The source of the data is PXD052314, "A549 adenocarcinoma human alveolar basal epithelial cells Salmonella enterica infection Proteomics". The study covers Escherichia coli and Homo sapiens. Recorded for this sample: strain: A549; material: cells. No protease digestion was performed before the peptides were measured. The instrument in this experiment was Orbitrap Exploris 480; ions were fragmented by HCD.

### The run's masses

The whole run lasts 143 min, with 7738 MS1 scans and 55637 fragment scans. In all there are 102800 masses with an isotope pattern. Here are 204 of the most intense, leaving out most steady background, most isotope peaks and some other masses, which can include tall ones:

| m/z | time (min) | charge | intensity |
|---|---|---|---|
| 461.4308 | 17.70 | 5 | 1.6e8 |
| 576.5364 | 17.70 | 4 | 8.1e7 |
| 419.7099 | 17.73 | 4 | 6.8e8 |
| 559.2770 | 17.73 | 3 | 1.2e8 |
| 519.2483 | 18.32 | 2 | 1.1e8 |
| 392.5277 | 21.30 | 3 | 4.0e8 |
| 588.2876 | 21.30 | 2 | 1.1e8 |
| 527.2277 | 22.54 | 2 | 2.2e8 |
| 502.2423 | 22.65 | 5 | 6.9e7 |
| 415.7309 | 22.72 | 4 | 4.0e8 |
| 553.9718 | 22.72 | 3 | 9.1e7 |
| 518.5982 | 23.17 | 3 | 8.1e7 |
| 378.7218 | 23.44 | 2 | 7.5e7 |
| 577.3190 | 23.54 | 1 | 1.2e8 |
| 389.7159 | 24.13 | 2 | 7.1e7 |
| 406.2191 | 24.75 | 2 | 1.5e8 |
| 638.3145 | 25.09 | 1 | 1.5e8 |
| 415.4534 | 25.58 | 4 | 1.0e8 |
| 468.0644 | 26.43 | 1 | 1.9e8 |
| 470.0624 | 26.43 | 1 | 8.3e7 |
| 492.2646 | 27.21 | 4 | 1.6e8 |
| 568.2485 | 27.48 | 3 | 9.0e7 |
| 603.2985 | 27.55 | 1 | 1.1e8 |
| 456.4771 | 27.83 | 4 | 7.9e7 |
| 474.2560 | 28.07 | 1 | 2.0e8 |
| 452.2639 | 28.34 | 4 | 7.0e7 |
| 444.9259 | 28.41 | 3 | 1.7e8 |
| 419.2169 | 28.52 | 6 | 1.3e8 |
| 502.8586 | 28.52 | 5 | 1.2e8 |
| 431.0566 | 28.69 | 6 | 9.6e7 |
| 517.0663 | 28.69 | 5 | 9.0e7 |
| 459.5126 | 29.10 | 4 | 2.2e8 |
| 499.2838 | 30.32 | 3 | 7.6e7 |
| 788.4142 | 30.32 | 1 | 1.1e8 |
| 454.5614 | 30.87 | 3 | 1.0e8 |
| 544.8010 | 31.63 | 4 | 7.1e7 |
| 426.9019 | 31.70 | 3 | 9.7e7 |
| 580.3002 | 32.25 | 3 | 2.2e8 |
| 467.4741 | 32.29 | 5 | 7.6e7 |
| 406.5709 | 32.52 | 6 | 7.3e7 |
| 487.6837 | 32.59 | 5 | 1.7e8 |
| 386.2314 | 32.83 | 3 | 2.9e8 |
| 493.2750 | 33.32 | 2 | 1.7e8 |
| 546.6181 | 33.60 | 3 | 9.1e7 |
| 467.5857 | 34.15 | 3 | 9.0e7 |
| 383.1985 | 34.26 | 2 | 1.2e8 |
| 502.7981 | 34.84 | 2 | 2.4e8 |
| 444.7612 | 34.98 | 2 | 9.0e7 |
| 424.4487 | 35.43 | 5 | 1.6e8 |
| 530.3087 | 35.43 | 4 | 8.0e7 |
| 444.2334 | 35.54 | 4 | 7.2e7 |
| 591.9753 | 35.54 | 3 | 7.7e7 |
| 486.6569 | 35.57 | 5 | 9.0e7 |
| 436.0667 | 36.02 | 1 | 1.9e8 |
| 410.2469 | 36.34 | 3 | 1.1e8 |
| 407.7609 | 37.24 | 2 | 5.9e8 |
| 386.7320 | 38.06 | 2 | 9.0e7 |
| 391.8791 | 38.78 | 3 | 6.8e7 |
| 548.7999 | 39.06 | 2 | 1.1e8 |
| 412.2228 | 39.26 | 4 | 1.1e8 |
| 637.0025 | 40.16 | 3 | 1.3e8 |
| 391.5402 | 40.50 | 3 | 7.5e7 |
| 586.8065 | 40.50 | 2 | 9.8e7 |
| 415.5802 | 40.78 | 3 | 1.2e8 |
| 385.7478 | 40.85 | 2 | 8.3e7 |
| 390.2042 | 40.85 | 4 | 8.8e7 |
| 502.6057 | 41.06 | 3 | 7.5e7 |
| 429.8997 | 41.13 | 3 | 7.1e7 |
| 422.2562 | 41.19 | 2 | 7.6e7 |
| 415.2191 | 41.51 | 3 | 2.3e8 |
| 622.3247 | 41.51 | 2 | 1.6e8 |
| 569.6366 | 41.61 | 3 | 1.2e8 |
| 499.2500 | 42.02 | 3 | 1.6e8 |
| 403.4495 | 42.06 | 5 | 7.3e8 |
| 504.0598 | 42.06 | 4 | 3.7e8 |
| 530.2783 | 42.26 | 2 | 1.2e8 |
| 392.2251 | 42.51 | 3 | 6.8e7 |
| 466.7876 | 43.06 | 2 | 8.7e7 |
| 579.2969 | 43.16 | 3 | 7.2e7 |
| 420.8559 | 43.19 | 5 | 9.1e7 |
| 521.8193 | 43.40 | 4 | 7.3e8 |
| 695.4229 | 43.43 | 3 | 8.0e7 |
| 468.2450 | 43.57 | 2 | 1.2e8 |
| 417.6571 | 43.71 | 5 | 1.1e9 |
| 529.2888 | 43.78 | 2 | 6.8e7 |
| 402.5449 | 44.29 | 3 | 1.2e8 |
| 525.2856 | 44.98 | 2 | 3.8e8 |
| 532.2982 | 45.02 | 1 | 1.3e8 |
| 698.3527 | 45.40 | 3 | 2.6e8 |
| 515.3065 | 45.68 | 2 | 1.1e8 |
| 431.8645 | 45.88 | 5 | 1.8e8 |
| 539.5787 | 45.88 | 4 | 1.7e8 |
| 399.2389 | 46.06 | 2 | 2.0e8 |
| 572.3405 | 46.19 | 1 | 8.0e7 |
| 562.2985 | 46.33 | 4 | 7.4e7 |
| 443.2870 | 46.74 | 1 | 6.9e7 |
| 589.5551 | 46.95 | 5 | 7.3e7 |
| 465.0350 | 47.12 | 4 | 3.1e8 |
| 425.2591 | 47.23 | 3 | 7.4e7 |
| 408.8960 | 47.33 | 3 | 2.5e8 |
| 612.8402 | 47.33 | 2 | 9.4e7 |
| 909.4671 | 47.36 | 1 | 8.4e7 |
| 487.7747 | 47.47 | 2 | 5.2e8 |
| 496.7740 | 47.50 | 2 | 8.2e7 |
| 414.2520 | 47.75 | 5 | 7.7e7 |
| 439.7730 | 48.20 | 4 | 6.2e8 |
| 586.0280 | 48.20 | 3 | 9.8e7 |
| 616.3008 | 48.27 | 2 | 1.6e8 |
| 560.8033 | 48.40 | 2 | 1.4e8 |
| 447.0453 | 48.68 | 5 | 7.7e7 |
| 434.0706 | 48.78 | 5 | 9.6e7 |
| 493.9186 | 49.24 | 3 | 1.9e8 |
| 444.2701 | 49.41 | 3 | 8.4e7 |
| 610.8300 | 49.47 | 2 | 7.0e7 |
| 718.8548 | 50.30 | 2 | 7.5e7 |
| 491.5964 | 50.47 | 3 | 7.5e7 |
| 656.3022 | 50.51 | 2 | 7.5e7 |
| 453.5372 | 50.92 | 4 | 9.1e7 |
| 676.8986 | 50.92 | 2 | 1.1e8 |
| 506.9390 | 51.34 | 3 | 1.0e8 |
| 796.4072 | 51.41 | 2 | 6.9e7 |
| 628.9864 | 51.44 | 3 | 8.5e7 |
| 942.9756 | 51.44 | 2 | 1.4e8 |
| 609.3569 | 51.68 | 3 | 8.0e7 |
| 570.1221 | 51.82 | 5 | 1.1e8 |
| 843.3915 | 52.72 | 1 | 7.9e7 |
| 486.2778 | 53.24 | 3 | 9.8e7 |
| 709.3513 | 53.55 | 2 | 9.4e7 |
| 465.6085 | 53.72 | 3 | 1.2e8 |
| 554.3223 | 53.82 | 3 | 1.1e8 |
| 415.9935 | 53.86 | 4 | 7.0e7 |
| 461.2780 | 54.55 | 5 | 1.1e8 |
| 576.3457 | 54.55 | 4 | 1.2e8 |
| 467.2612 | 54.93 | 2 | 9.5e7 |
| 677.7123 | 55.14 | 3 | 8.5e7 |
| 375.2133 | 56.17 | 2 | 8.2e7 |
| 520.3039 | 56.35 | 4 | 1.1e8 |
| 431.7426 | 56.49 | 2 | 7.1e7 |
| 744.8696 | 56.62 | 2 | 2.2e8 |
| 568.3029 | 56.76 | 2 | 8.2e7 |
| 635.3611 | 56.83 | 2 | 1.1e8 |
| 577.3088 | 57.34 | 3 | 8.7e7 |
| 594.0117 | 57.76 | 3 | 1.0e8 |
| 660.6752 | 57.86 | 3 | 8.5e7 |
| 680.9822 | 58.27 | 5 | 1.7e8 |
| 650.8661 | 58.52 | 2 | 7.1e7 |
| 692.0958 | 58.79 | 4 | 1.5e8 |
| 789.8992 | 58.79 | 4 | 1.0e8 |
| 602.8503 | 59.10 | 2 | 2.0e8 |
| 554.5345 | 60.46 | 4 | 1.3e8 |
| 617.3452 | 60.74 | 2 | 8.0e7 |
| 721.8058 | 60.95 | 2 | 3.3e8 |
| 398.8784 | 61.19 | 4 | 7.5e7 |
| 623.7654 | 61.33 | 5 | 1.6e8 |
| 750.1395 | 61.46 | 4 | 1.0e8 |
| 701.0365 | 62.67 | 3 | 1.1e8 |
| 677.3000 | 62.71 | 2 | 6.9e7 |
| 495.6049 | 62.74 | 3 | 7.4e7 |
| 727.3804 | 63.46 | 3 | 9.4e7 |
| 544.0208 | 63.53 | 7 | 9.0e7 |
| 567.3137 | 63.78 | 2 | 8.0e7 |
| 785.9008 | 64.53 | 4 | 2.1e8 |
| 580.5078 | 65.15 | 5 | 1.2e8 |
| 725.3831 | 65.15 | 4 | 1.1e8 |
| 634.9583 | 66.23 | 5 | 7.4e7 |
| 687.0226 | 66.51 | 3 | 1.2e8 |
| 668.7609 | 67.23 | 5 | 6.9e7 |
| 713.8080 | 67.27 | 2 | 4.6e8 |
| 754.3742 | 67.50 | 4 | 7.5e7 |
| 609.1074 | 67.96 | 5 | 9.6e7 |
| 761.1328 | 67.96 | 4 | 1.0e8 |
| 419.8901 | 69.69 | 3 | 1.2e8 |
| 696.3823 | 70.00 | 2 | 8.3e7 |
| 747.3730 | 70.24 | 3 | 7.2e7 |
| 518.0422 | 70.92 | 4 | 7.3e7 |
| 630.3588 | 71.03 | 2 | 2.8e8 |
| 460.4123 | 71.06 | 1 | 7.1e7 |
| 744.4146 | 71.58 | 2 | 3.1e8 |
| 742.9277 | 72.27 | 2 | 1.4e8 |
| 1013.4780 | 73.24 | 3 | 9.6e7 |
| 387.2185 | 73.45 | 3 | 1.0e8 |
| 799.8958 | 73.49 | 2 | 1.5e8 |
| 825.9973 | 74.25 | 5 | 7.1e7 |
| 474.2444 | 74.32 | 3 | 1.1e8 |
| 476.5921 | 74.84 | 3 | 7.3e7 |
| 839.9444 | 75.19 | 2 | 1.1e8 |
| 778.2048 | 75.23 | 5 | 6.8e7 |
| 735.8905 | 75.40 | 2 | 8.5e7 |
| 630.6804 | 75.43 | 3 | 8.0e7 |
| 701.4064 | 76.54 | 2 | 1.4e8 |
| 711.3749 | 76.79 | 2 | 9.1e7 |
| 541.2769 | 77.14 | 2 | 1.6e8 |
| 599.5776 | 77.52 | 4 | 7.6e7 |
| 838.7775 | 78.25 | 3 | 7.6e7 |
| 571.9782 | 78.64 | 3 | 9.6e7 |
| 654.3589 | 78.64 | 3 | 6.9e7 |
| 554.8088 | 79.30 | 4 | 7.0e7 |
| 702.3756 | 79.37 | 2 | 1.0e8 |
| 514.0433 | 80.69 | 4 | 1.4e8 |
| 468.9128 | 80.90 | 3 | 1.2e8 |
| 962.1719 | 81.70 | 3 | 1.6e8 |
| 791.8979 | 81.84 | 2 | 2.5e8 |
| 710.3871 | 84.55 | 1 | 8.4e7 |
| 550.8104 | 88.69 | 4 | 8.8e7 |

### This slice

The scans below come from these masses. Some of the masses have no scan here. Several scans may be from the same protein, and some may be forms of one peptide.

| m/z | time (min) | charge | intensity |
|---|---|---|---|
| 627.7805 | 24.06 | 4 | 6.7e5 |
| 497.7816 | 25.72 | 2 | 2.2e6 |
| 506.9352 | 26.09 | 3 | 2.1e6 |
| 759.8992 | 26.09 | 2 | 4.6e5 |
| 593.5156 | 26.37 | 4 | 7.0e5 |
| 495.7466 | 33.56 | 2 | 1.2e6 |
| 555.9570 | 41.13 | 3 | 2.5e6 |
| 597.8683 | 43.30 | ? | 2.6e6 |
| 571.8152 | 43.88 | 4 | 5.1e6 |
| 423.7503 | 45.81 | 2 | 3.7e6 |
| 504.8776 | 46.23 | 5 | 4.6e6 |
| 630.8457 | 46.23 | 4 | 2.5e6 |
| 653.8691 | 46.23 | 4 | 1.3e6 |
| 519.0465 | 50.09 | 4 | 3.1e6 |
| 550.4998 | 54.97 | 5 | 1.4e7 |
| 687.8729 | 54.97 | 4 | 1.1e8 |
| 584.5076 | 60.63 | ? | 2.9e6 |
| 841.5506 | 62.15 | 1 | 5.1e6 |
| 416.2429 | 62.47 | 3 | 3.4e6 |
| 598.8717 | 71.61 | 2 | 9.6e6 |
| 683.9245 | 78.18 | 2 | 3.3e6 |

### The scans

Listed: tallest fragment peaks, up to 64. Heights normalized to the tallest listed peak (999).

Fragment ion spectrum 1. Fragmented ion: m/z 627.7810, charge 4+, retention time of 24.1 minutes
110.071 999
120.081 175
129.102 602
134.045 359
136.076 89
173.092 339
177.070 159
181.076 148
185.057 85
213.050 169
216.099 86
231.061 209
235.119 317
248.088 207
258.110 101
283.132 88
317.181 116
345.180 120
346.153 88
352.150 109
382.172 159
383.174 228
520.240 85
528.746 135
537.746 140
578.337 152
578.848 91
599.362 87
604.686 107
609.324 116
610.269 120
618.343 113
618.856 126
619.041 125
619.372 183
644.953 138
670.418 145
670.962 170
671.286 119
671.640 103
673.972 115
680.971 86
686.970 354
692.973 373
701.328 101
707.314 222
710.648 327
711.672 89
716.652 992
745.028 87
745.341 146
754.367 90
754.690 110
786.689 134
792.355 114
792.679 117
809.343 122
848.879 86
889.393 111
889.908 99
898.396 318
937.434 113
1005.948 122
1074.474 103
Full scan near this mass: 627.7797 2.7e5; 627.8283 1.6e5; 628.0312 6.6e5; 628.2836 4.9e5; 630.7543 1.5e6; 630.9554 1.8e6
Peak identities:
- 134.045: y1
- 248.088: y2
- 235.119: b2
- 809.343: b7
- 937.434: b8
- 537.746: b9 2+
- 898.396: b16 2+
- 644.953: b17 3+
- 673.972: b18 3+
- 692.973: b19 3+
- 1074.474: b20 2+
- 716.652: b20 3+
- 792.355: b22 3+
- 231.061: y2-NH3
- 346.153: b3-H2O
- 528.746: b9-H2O 2+
- 889.393: b16-H2O 2+
- 216.099: internal SGA
- 110.071: imm. H
- 136.076: imm. Y
Top candidate: HPESKDDKHGSYEDAVHSGALND
How sure: secure, 99%
From: T-complex protein 1 subunit alpha (TCP1, P17987)

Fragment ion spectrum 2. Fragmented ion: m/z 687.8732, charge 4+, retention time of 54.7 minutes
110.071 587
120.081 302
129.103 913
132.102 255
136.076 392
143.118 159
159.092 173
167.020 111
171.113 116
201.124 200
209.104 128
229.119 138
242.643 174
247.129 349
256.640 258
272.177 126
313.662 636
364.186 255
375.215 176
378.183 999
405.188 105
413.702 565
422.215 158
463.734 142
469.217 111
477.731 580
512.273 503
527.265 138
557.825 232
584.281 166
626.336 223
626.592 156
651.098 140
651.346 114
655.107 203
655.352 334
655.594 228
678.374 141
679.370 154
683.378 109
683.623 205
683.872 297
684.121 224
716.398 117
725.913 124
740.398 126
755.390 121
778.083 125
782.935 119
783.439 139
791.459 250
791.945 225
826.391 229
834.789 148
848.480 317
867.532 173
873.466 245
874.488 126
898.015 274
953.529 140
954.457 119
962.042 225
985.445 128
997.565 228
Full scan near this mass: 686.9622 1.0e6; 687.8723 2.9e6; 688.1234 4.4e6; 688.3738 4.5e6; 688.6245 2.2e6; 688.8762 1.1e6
Peak identities:
- 132.102: y1
- 247.129: y2
- 716.398: y6
- 791.459: y13 2+
- 848.480: y14 2+
- 898.015: y15 2+
- 962.042: y16 2+
- 997.565: y17 2+
- 375.215: b3
- 512.273: b4
- 256.640: b4 2+
- 313.662: b5 2+
- 378.183: b6 2+
- 826.391: b7
- 413.702: b7 2+
- 954.457: b8
- 477.731: b8 2+
- 527.265: b9 2+
- 584.281: b10 2+
- 422.215: b11 3+
- 740.398: b18 3+
- 778.083: b19 3+
- 834.789: b21 3+
- 229.119: y2-H2O
- 953.529: y16-NH3 2+
- 405.188: b7-NH3 2+
- 469.217: b8-NH3 2+
- 683.623: precursor-NH3 4+
- 143.118: internal IG-CO
- 171.113: internal IG
- 110.071: imm. H
- 120.081: imm. F
- 159.092: imm. W
- 683.872: precursor-NH3 4+ 13C
- 684.121: precursor-NH3 4+ 13C2
Top candidate: RAFHNEAQVNPERKNLKWIGLDL
How sure: secure, 99%
From: T-complex protein 1 subunit alpha (TCP1, P17987)

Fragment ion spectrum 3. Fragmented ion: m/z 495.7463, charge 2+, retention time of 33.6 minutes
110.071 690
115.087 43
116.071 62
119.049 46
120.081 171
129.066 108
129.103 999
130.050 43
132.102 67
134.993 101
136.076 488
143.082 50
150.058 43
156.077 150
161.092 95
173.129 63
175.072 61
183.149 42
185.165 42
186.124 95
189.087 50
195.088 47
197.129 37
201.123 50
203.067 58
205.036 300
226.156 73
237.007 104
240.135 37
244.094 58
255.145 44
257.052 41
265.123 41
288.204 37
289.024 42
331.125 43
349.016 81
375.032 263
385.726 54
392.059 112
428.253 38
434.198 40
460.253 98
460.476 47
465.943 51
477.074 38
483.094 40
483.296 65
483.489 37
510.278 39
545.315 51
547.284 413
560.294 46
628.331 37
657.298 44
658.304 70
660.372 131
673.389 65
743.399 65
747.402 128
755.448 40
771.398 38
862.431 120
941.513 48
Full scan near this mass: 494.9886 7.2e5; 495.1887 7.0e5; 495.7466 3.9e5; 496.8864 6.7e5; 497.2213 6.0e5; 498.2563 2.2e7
Peak identities:
- 132.102: y1
- 288.204: y2
- 460.253: y4
- 547.284: y5
- 660.372: y6
- 747.402: y7
- 862.431: y8
- 129.066: b2
- 244.094: b3
- 331.125: b4
Top candidate: GADSLSGDRL
How sure: secure, 99%
From: Histone deacetylase 2 (HDAC2, Q92769)

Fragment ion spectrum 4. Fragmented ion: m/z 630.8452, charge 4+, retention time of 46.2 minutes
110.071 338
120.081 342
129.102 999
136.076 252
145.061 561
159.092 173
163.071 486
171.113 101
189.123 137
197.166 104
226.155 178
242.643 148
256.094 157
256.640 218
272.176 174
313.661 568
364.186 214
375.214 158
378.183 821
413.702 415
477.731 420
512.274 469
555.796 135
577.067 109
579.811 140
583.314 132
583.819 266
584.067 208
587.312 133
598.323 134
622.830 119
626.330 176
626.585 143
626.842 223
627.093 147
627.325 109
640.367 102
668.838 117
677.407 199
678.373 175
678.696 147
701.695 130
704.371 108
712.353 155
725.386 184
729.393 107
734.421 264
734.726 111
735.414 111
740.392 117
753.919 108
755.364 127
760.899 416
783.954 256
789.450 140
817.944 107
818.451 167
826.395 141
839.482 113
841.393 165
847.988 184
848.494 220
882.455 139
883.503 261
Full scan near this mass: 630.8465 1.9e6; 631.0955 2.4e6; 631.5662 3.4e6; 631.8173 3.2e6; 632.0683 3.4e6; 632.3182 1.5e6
Relative to scan 2, the neutral mass is about 228.11 Da lighter. Shared peaks include scan 2's b4, b4 2+, b5 2+, b6 2+, b7, b7 2+, b8 2+ and b18 3+. Moved by the same mass, divided by the ion's charge: scan 2's y13 2+ to 677.407 (y11 2+ here), y14 2+ to 734.421 (y12 2+ here), y15 2+ to 783.954 (y13 2+ here), y16 2+ to 847.988 (y14 2+ here), y17 2+ to 883.503 (y15 2+ here).
Peak identities:
- 189.123: y2
- 677.407: y11 2+
- 734.421: y12 2+
- 783.954: y13 2+
- 847.988: y14 2+
- 883.503: y15 2+
- 375.214: b3
- 512.274: b4
- 256.640: b4 2+
- 313.661: b5 2+
- 755.364: b6
- 378.183: b6 2+
- 826.395: b7
- 413.702: b7 2+
- 477.731: b8 2+
- 740.392: b18 3+
- 171.113: y2-H2O
- 839.482: y14-NH3 2+
- 626.585: precursor-NH3 4+
- 110.071: imm. H
- 120.081: imm. F
- 159.092: imm. W
- 848.494: y14 2+ 13C
Top candidate: RAFHNEAQVNPERKNLKWIGL
How sure: secure, 99%
From: T-complex protein 1 subunit alpha (TCP1, P17987)

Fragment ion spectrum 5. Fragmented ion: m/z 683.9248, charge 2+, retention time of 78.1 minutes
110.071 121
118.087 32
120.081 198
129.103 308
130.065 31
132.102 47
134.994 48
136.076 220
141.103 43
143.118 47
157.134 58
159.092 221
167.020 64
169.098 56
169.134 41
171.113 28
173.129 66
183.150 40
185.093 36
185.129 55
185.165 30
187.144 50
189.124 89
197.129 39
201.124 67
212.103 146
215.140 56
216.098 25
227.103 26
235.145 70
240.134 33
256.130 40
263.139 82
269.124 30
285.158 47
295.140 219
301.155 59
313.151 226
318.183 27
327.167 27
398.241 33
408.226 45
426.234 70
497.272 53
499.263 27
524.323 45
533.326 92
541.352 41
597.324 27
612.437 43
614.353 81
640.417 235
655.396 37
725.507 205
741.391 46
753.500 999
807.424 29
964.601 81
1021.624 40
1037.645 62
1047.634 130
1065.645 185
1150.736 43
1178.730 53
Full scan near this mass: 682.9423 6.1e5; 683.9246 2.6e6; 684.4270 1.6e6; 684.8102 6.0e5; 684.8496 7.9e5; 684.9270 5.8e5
Peak identities:
- 118.087: y1
- 189.124: y2
- 614.353: y6
- 541.352: b5
- 640.417: b6
- 753.500: b7
- 964.601: b9
- 1065.645: b10
- 533.326: b10 2+
- 1178.730: b11
- 171.113: y2-H2O
- 597.324: y6-NH3
- 524.323: b5-NH3
- 1047.634: b10-H2O
- 725.507: a7
- 1037.645: a10
- 1150.736: a11
- 295.140: internal PNT-H2O
- 313.151: internal PNT
- 426.234: internal IPNT
- 497.272: internal PNTLA
Top candidate: ARSLLVIPNTLAV
How sure: secure, 99%
From: T-complex protein 1 subunit alpha (TCP1, P17987)

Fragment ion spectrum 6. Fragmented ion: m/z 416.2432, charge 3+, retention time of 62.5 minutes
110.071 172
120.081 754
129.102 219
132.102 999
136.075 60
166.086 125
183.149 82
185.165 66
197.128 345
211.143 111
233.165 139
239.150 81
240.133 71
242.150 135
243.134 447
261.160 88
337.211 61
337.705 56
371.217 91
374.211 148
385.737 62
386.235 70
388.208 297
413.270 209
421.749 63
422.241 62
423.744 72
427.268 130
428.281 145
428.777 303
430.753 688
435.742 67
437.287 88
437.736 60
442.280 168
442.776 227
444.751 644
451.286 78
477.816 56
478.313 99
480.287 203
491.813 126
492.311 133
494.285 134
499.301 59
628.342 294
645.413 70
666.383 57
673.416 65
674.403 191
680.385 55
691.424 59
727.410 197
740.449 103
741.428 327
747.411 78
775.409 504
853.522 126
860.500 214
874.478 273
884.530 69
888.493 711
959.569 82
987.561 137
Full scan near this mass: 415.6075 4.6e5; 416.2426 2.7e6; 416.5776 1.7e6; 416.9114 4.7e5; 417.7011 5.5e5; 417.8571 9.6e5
Peak identities:
- 132.102: y1
- 499.301: b4
- 628.342: b5
- 775.409: b6
- 388.208: b6 2+
- 888.493: b7
- 444.751: b7 2+
- 987.561: b8
- 494.285: b8 2+
- 242.150: y2-H2O
- 243.134: y2-NH3
- 435.742: b7-H2O 2+
- 747.411: a6
- 860.500: a7
- 959.569: a8
- 233.165: internal FL-CO
- 261.160: internal FL
- 120.081: imm. F
Top candidate: KRDVEFLVQL
How sure: secure, 98%
From: Phosphatidylinositol 5-phosphate 4-kinase type-2 gamma (PIP4K2C, Q8TBX8)

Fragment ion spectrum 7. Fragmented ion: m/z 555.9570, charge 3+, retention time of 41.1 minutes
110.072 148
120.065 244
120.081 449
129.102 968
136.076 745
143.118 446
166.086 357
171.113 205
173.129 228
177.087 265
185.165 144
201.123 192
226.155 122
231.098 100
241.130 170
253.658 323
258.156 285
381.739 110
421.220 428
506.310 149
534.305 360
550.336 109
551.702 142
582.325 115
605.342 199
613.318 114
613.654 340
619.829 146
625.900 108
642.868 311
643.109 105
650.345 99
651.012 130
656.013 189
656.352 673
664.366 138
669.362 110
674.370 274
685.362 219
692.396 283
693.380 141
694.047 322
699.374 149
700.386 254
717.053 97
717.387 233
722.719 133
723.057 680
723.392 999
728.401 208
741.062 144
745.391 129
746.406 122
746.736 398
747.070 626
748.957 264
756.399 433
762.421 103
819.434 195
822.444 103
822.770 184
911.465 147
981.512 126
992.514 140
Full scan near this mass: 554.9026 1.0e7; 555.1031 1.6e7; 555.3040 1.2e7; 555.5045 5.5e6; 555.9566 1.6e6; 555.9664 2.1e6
Peak identities:
- 166.086: y1
- 685.362: b7
- 756.399: b8
- 981.512: b10
- 619.829: b12 2+
- 669.362: b13 2+
- 728.401: a8
- 120.081: imm. F
- 136.076: imm. Y
Top candidate: AIRSAEGAPQKEVYF
How sure: probable, 90%
From: Phosphatidylinositol 5-phosphate 4-kinase type-2 gamma (PIP4K2C, Q8TBX8)

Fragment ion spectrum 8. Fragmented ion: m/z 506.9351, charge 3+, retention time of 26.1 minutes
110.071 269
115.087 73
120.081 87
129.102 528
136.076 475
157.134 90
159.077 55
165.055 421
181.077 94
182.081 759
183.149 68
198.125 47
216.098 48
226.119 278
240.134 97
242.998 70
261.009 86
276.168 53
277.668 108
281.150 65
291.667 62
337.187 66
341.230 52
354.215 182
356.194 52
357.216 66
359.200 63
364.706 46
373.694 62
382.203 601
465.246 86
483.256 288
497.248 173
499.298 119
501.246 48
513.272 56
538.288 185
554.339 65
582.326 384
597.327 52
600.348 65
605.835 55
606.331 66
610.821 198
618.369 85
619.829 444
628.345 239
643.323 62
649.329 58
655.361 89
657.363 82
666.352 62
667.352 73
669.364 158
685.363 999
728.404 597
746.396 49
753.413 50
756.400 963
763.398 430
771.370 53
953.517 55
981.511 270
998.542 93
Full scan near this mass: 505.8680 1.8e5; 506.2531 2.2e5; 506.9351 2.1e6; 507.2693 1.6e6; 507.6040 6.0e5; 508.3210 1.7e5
Against scan 7, the neutral mass is about 147.07 Da lighter. Shared peaks include that scan's b7, b8, b10, b12 2+ and b13 2+.
Peak identities:
- 182.081: y1
- 281.150: y2
- 538.288: y4
- 666.352: y5
- 763.398: y6
- 382.203: y6 2+
- 483.256: y13 3+
- 341.230: b3
- 499.298: b5
- 628.345: b6
- 685.363: b7
- 756.400: b8
- 981.511: b10
- 619.829: b12 2+
- 669.364: b13 2+
- 667.352: b7-H2O
- 610.821: b12-H2O 2+
- 157.134: a2
- 600.348: a6
- 728.404: a8
- 953.517: a10
- 159.077: internal SA
- 198.125: internal PQ-CO
- 226.119: internal PQ
- 354.215: internal PQK
- 357.216: internal KEV
- 582.326: internal PQKEV
- 136.076: imm. Y
Top candidate: AIRSAEGAPQKEVY
How sure: secure, 99%
From: Phosphatidylinositol 5-phosphate 4-kinase type-2 gamma (PIP4K2C, Q8TBX8)

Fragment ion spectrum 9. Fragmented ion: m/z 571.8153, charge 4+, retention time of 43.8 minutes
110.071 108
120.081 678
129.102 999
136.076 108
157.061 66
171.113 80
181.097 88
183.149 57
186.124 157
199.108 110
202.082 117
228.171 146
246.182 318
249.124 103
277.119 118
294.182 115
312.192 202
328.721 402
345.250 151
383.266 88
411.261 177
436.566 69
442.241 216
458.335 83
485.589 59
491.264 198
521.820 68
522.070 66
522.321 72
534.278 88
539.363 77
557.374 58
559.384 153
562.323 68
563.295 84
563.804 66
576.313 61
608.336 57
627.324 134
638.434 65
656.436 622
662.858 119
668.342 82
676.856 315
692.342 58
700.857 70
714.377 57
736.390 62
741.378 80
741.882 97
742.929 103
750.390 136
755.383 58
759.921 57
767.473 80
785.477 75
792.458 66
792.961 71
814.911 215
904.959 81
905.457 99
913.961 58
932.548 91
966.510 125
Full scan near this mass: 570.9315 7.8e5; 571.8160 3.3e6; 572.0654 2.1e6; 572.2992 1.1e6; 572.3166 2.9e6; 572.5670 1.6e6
Peak identities:
- 246.182: y2
- 345.250: y3
- 458.335: y4
- 559.384: y5
- 656.436: y6
- 328.721: y6 2+
- 785.477: y7
- 932.548: y8
- 202.082: b2
- 755.383: b7
- 563.295: b10 2+
- 627.324: b12 2+
- 676.856: b13 2+
- 750.390: b14 2+
- 814.911: b15 2+
- 913.961: b17 2+
- 228.171: y2-H2O
- 767.473: y7-H2O
- 668.342: b13-NH3 2+
- 741.378: b14-H2O 2+
- 741.882: b14-NH3 2+
- 904.959: b17-H2O 2+
- 905.457: b17-NH3 2+
- 171.113: internal PT-CO
- 181.097: internal PT-H2O
- 186.124: internal GK
- 199.108: internal PT
- 249.124: internal FE-CO
- 277.119: internal FE
- 294.182: internal PTI-H2O
- 312.192: internal PTI
- 411.261: internal PTIV
- 442.241: internal NKQA
- 120.081: imm. F
Top candidate: SNGKPRDNKQAGVFEPTIVKV
How sure: secure, 99%
From: T-complex protein 1 subunit alpha (TCP1, P17987)

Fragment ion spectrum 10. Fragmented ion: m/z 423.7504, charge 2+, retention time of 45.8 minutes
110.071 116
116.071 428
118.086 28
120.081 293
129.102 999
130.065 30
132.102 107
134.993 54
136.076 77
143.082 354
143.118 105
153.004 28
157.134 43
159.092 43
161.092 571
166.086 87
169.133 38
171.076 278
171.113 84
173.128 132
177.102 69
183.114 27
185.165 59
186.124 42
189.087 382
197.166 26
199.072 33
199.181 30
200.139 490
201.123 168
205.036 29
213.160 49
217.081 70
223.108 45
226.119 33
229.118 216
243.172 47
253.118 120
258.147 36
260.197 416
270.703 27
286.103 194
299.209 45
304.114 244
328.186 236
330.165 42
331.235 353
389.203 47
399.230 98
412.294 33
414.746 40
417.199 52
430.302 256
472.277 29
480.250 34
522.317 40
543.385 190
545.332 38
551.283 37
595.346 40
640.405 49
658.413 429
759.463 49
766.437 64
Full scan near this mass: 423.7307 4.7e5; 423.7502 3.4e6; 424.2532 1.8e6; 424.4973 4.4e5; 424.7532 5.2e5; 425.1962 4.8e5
Peak identities:
- 132.102: y1
- 260.197: y2
- 331.235: y3
- 430.302: y4
- 543.385: y5
- 658.413: y6
- 759.463: y7
- 189.087: b2
- 304.114: b3
- 417.199: b4
- 243.172: y2-NH3
- 412.294: y4-H2O
- 640.405: y6-H2O
- 171.076: b2-H2O
- 286.103: b3-H2O
- 161.092: a2
- 389.203: a4
- 414.746: precursor-H2O 2+
- 143.118: internal VA-CO
- 171.113: internal VA
- 185.165: internal LV-CO
- 199.072: internal TD-H2O
- 200.139: internal AK
- 201.123: internal DL-CO
- 213.160: internal LV
- 217.081: internal TD
- 229.118: internal DL
- 299.209: internal VAK
- 328.186: internal DLV
- 330.165: internal TDL
Top candidate: STDLVAKL
How sure: secure, 99%
From: T-complex protein 1 subunit alpha (TCP1, P17987)

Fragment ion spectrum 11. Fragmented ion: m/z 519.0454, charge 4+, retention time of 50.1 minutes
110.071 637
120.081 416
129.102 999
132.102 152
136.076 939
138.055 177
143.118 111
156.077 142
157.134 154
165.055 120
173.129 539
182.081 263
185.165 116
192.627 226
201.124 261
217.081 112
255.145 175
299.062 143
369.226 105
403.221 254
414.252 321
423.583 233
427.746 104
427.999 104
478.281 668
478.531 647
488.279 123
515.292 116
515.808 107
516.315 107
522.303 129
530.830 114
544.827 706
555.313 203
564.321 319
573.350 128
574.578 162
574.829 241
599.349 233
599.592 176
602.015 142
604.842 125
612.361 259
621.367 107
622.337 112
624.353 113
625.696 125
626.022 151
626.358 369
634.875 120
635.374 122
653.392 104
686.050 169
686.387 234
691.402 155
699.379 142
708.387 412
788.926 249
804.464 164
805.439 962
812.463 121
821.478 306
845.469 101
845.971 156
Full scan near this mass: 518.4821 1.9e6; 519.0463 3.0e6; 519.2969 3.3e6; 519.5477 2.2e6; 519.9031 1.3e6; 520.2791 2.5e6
Peak identities:
- 182.081: y1
- 522.303: y4
- 708.387: y5
- 805.439: y6
- 403.221: y6 2+
- 788.926: y13 2+
- 845.469: y14 2+
- 192.627: b3 2+
- 369.226: b10 3+
- 634.875: b11 2+
- 423.583: b11 3+
- 516.315: b9-NH3 2+
- 544.827: b10-NH3 2+
- 626.358: b11-NH3 2+
- 845.971: b14-NH3 2+
- 136.076: imm. Y
- 635.374: b11 2+ 13C
Top candidate: ARRLPARVQGYPWRLAY
How sure: probable, 90%
From: Nuclear receptor coactivator 7 (NCOA7, Q8NI08)

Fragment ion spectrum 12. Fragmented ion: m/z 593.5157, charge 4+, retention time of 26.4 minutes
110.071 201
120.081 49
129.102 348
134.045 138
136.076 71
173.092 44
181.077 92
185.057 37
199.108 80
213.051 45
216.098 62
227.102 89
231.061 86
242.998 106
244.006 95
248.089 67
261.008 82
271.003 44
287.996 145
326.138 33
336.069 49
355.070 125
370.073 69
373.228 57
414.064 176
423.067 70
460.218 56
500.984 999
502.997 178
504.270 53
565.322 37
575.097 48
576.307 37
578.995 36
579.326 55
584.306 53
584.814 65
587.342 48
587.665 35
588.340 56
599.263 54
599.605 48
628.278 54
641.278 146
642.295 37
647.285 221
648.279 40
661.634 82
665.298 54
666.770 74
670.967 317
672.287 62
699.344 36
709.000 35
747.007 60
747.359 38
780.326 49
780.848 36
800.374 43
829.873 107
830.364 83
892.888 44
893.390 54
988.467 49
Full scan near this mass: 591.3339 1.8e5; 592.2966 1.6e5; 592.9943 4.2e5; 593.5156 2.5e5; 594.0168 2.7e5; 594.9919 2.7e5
Against scan 1, the neutral mass is about 137.06 Da lighter. Shared peaks include scan 1's y1 and y2. Moved by the same mass, divided by the ion's charge: scan 1's b7 to 672.287 (b6 here), b8 to 800.374 (b7 here), b16 2+ to 829.873 (b15 2+ here), b17 3+ to 599.263 (b16 3+ here), b18 3+ to 628.278 (b17 3+ here).
Peak identities:
- 134.045: y1
- 248.089: y2
- 227.102: b2
- 672.287: b6
- 800.374: b7
- 780.326: b14 2+
- 829.873: b15 2+
- 599.263: b16 3+
- 628.278: b17 3+
- 647.285: b18 3+
- 670.967: b19 3+
- 231.061: y2-NH3
- 460.218: b8-H2O 2+
- 199.108: a2
- 216.098: internal SGA
- 110.071: imm. H
- 136.076: imm. Y
Top candidate: PESKDDKHGSYEDAVHSGALND
How sure: secure, 99%
From: T-complex protein 1 subunit alpha (TCP1, P17987)

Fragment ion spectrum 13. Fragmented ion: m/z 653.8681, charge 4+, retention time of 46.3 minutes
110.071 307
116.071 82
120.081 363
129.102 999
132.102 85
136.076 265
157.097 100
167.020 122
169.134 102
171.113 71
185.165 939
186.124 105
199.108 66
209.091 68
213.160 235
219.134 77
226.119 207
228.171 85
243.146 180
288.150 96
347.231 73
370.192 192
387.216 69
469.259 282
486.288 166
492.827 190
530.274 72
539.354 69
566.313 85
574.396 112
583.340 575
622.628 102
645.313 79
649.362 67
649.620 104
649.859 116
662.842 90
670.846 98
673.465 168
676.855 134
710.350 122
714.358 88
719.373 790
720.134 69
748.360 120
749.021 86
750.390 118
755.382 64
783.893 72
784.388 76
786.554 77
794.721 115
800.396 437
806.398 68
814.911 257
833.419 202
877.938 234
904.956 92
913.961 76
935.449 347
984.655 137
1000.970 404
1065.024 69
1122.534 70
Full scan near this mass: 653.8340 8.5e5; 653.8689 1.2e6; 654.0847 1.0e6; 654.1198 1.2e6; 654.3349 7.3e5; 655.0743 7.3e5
Compared with scan 9, the neutral mass is about 328.21 Da heavier. Shared peaks include scan 9's b7, b13 2+, b14 2+, b15 2+ and b17 2+. Moved by the same mass, divided by the ion's charge: that scan's y2 to 574.396 (y5 here), y3 to 673.465 (y6 here), y4 to 786.554 (y7 here), y6 to 984.655 (y9 here), y6 2+ to 492.827 (y9 2+ here).
Peak identities:
- 132.102: y1
- 219.134: y2
- 347.231: y3
- 574.396: y5
- 673.465: y6
- 786.554: y7
- 984.655: y9
- 492.827: y9 2+
- 755.382: b7
- 676.855: b13 2+
- 750.390: b14 2+
- 814.911: b15 2+
- 913.961: b17 2+
- 806.398: b15-NH3 2+
- 904.956: b17-H2O 2+
- 649.362: precursor-H2O 4+
- 649.620: precursor-NH3 4+
- 120.081: imm. F
Top candidate: SNGKPRDNKQAGVFEPTIVKVKSL
How sure: probable, 90%
From: T-complex protein 1 subunit alpha (TCP1, P17987)

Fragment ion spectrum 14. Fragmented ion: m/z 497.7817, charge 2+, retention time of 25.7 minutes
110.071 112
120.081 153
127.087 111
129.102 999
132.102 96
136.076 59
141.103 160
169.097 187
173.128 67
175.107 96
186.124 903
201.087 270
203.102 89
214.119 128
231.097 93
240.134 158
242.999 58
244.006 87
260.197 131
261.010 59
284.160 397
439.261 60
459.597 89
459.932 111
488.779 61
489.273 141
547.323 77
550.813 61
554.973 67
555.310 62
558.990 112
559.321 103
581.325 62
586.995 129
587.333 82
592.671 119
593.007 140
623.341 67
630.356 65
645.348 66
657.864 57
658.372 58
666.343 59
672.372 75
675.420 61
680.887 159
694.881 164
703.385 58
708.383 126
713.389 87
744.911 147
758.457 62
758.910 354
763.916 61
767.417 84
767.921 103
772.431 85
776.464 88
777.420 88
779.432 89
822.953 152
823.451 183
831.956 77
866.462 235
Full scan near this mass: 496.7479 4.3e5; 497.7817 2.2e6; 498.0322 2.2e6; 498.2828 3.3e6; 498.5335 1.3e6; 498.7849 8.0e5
Peak identities:
- 666.343: y6
- 779.432: y7
- 866.462: y8
- 675.420: b6
- 776.464: b7
- 201.087: y2-H2O
- 758.457: b7-H2O
- 488.779: precursor-H2O 2+
- 489.273: precursor-NH3 2+
- 120.081: imm. F
Top candidate: KSLKFATEA
How sure: probable, 90%
From: T-complex protein 1 subunit alpha (TCP1, P17987)

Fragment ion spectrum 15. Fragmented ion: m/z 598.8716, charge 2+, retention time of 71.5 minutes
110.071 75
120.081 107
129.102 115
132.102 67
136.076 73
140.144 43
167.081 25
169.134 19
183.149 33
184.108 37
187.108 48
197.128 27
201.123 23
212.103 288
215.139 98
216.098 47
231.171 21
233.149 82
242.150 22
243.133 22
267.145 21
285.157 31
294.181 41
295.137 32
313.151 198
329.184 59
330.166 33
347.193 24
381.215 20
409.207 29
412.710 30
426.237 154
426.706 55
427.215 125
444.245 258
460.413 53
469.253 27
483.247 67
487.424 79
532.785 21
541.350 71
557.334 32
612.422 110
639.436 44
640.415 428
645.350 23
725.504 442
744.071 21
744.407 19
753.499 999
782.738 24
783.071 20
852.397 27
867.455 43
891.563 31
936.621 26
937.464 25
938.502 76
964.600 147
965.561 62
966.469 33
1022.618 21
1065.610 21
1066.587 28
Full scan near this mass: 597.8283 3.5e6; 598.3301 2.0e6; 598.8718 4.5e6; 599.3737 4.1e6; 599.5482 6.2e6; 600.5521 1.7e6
Relative to scan 5, this peptide measures about 170.11 Da lighter. The peaks in common include that scan's b5, b6, b7 and b9. Shifted by that mass: that scan's y6 to 444.245 (y4 here).
Peak identities:
- 132.102: y1
- 233.149: y2
- 347.193: y3
- 444.245: y4
- 557.334: y5
- 541.350: b5
- 640.415: b6
- 753.499: b7
- 964.600: b9
- 215.139: y2-H2O
- 329.184: y3-H2O
- 330.166: y3-NH3
- 426.237: y4-H2O
- 427.215: y4-NH3
- 612.422: a6
- 725.504: a7
- 184.108: internal PN-CO
- 201.123: internal SL
- 212.103: internal PN
- 216.098: internal NT
- 313.151: internal PNT
Top candidate: ARSLLVIPNTL
How sure: secure, 99%
From: T-complex protein 1 subunit alpha (TCP1, P17987)

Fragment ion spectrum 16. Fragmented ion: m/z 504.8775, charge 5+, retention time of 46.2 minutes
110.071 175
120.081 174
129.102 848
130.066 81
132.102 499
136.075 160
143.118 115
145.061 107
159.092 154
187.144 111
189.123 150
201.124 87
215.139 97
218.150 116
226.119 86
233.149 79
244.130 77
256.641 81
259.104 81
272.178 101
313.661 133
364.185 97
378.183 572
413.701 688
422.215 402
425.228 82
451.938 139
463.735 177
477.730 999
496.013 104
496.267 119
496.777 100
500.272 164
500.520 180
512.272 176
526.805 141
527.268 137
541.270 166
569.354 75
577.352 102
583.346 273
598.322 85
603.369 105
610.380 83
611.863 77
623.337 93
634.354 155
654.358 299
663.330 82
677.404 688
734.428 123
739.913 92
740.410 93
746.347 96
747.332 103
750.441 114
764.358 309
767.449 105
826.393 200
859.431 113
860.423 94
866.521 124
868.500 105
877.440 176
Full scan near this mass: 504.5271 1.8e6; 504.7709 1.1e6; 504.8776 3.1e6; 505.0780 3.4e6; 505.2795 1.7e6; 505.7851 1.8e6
The same neutral mass as scan 4, at another charge and at about the same time. The peaks in common include scan 4's b5 2+, b6 2+, b7, b7 2+, b8 2+, y2, y11 2+ and y12 2+.
Peak identities:
- 132.102: y1
- 189.123: y2
- 677.404: y11 2+
- 451.938: y11 3+
- 734.428: y12 2+
- 512.272: b4
- 256.641: b4 2+
- 313.661: b5 2+
- 378.183: b6 2+
- 826.393: b7
- 413.701: b7 2+
- 477.730: b8 2+
- 527.268: b9 2+
- 422.215: b11 3+
- 110.071: imm. H
- 120.081: imm. F
- 159.092: imm. W
Top candidate: RAFHNEAQVNPERKNLKWIGL
How sure: secure, 99%
From: T-complex protein 1 subunit alpha (TCP1, P17987)

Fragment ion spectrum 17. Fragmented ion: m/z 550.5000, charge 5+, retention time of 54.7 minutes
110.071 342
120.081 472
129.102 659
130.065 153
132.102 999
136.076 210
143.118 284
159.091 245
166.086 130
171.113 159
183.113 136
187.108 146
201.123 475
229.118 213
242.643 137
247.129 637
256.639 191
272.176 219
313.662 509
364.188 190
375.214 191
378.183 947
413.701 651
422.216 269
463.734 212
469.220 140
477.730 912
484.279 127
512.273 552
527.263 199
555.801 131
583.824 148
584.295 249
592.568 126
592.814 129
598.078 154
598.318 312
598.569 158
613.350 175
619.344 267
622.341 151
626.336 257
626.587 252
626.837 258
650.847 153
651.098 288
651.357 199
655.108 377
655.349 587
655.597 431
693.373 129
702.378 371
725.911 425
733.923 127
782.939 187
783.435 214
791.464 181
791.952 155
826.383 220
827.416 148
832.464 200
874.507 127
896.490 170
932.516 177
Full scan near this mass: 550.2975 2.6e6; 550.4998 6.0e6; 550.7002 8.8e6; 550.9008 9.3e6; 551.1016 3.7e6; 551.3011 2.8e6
The same neutral mass as scan 2, at another charge and at about the same time. The peaks in common include that scan's b6 2+, b7 2+, b8 2+, b9 2+, b11 3+, y1, y2 and y13 2+.
Peak identities:
- 132.102: y1
- 247.129: y2
- 791.464: y13 2+
- 375.214: b3
- 512.273: b4
- 256.639: b4 2+
- 313.662: b5 2+
- 378.183: b6 2+
- 413.701: b7 2+
- 477.730: b8 2+
- 527.263: b9 2+
- 422.216: b11 3+
- 229.118: y2-H2O
- 733.923: y12-H2O 2+
- 782.939: y13-NH3 2+
- 469.220: b8-NH3 2+
- 484.279: a4
- 143.118: internal IG-CO
- 171.113: internal IG
- 110.071: imm. H
- 120.081: imm. F
- 159.091: imm. W
- 783.435: y13-NH3 2+ 13C
Top candidate: RAFHNEAQVNPERKNLKWIGLDL
How sure: secure, 99%
From: T-complex protein 1 subunit alpha (TCP1, P17987)

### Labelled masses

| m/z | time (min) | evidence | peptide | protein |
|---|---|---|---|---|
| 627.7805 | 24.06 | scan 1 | HPESKDDKHGSYEDAVHSGALND | TCP1 |
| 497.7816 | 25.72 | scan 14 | KSLKFATEA | TCP1 |
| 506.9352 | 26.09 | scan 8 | AIRSAEGAPQKEVY | PIP4K2C |
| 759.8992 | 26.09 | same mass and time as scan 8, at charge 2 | AIRSAEGAPQKEVY | PIP4K2C |
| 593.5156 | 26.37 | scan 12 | PESKDDKHGSYEDAVHSGALND | TCP1 |
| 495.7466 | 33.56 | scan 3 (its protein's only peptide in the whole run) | GADSLSGDRL | HDAC2 (rests on one peptide) |
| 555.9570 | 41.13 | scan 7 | AIRSAEGAPQKEVYF | PIP4K2C |
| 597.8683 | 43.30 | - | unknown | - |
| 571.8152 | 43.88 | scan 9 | SNGKPRDNKQAGVFEPTIVKV | TCP1 |
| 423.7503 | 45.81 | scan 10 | STDLVAKL | TCP1 |
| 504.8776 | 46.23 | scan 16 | RAFHNEAQVNPERKNLKWIGL | TCP1 |
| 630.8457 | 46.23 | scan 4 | RAFHNEAQVNPERKNLKWIGL | TCP1 |
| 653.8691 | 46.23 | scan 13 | SNGKPRDNKQAGVFEPTIVKVKSL | TCP1 |
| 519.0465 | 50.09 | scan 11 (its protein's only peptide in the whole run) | ARRLPARVQGYPWRLAY | NCOA7 (rests on one peptide) |
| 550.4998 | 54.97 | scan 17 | RAFHNEAQVNPERKNLKWIGLDL | TCP1 |
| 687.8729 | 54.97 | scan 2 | RAFHNEAQVNPERKNLKWIGLDL | TCP1 |
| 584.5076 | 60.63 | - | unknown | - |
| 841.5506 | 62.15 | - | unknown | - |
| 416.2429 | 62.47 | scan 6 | KRDVEFLVQL | PIP4K2C |
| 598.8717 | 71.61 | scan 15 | ARSLLVIPNTL | TCP1 |
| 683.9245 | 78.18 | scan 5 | ARSLLVIPNTLAV | TCP1 |

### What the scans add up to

- Scans 1, 2, 4, 5, 9, 10, 12, 13, 14, 15, 16 and 17: 10 peptides of T-complex protein 1 subunit alpha (TCP1, P17987). These scans cover residues 442-454, 460-520 and 534-556 of its 556 residues.
- Scans 6, 7 and 8: 3 peptides of Phosphatidylinositol 5-phosphate 4-kinase type-2 gamma (PIP4K2C, Q8TBX8). These scans cover residues 267-276 and 355-369 of its 421 residues.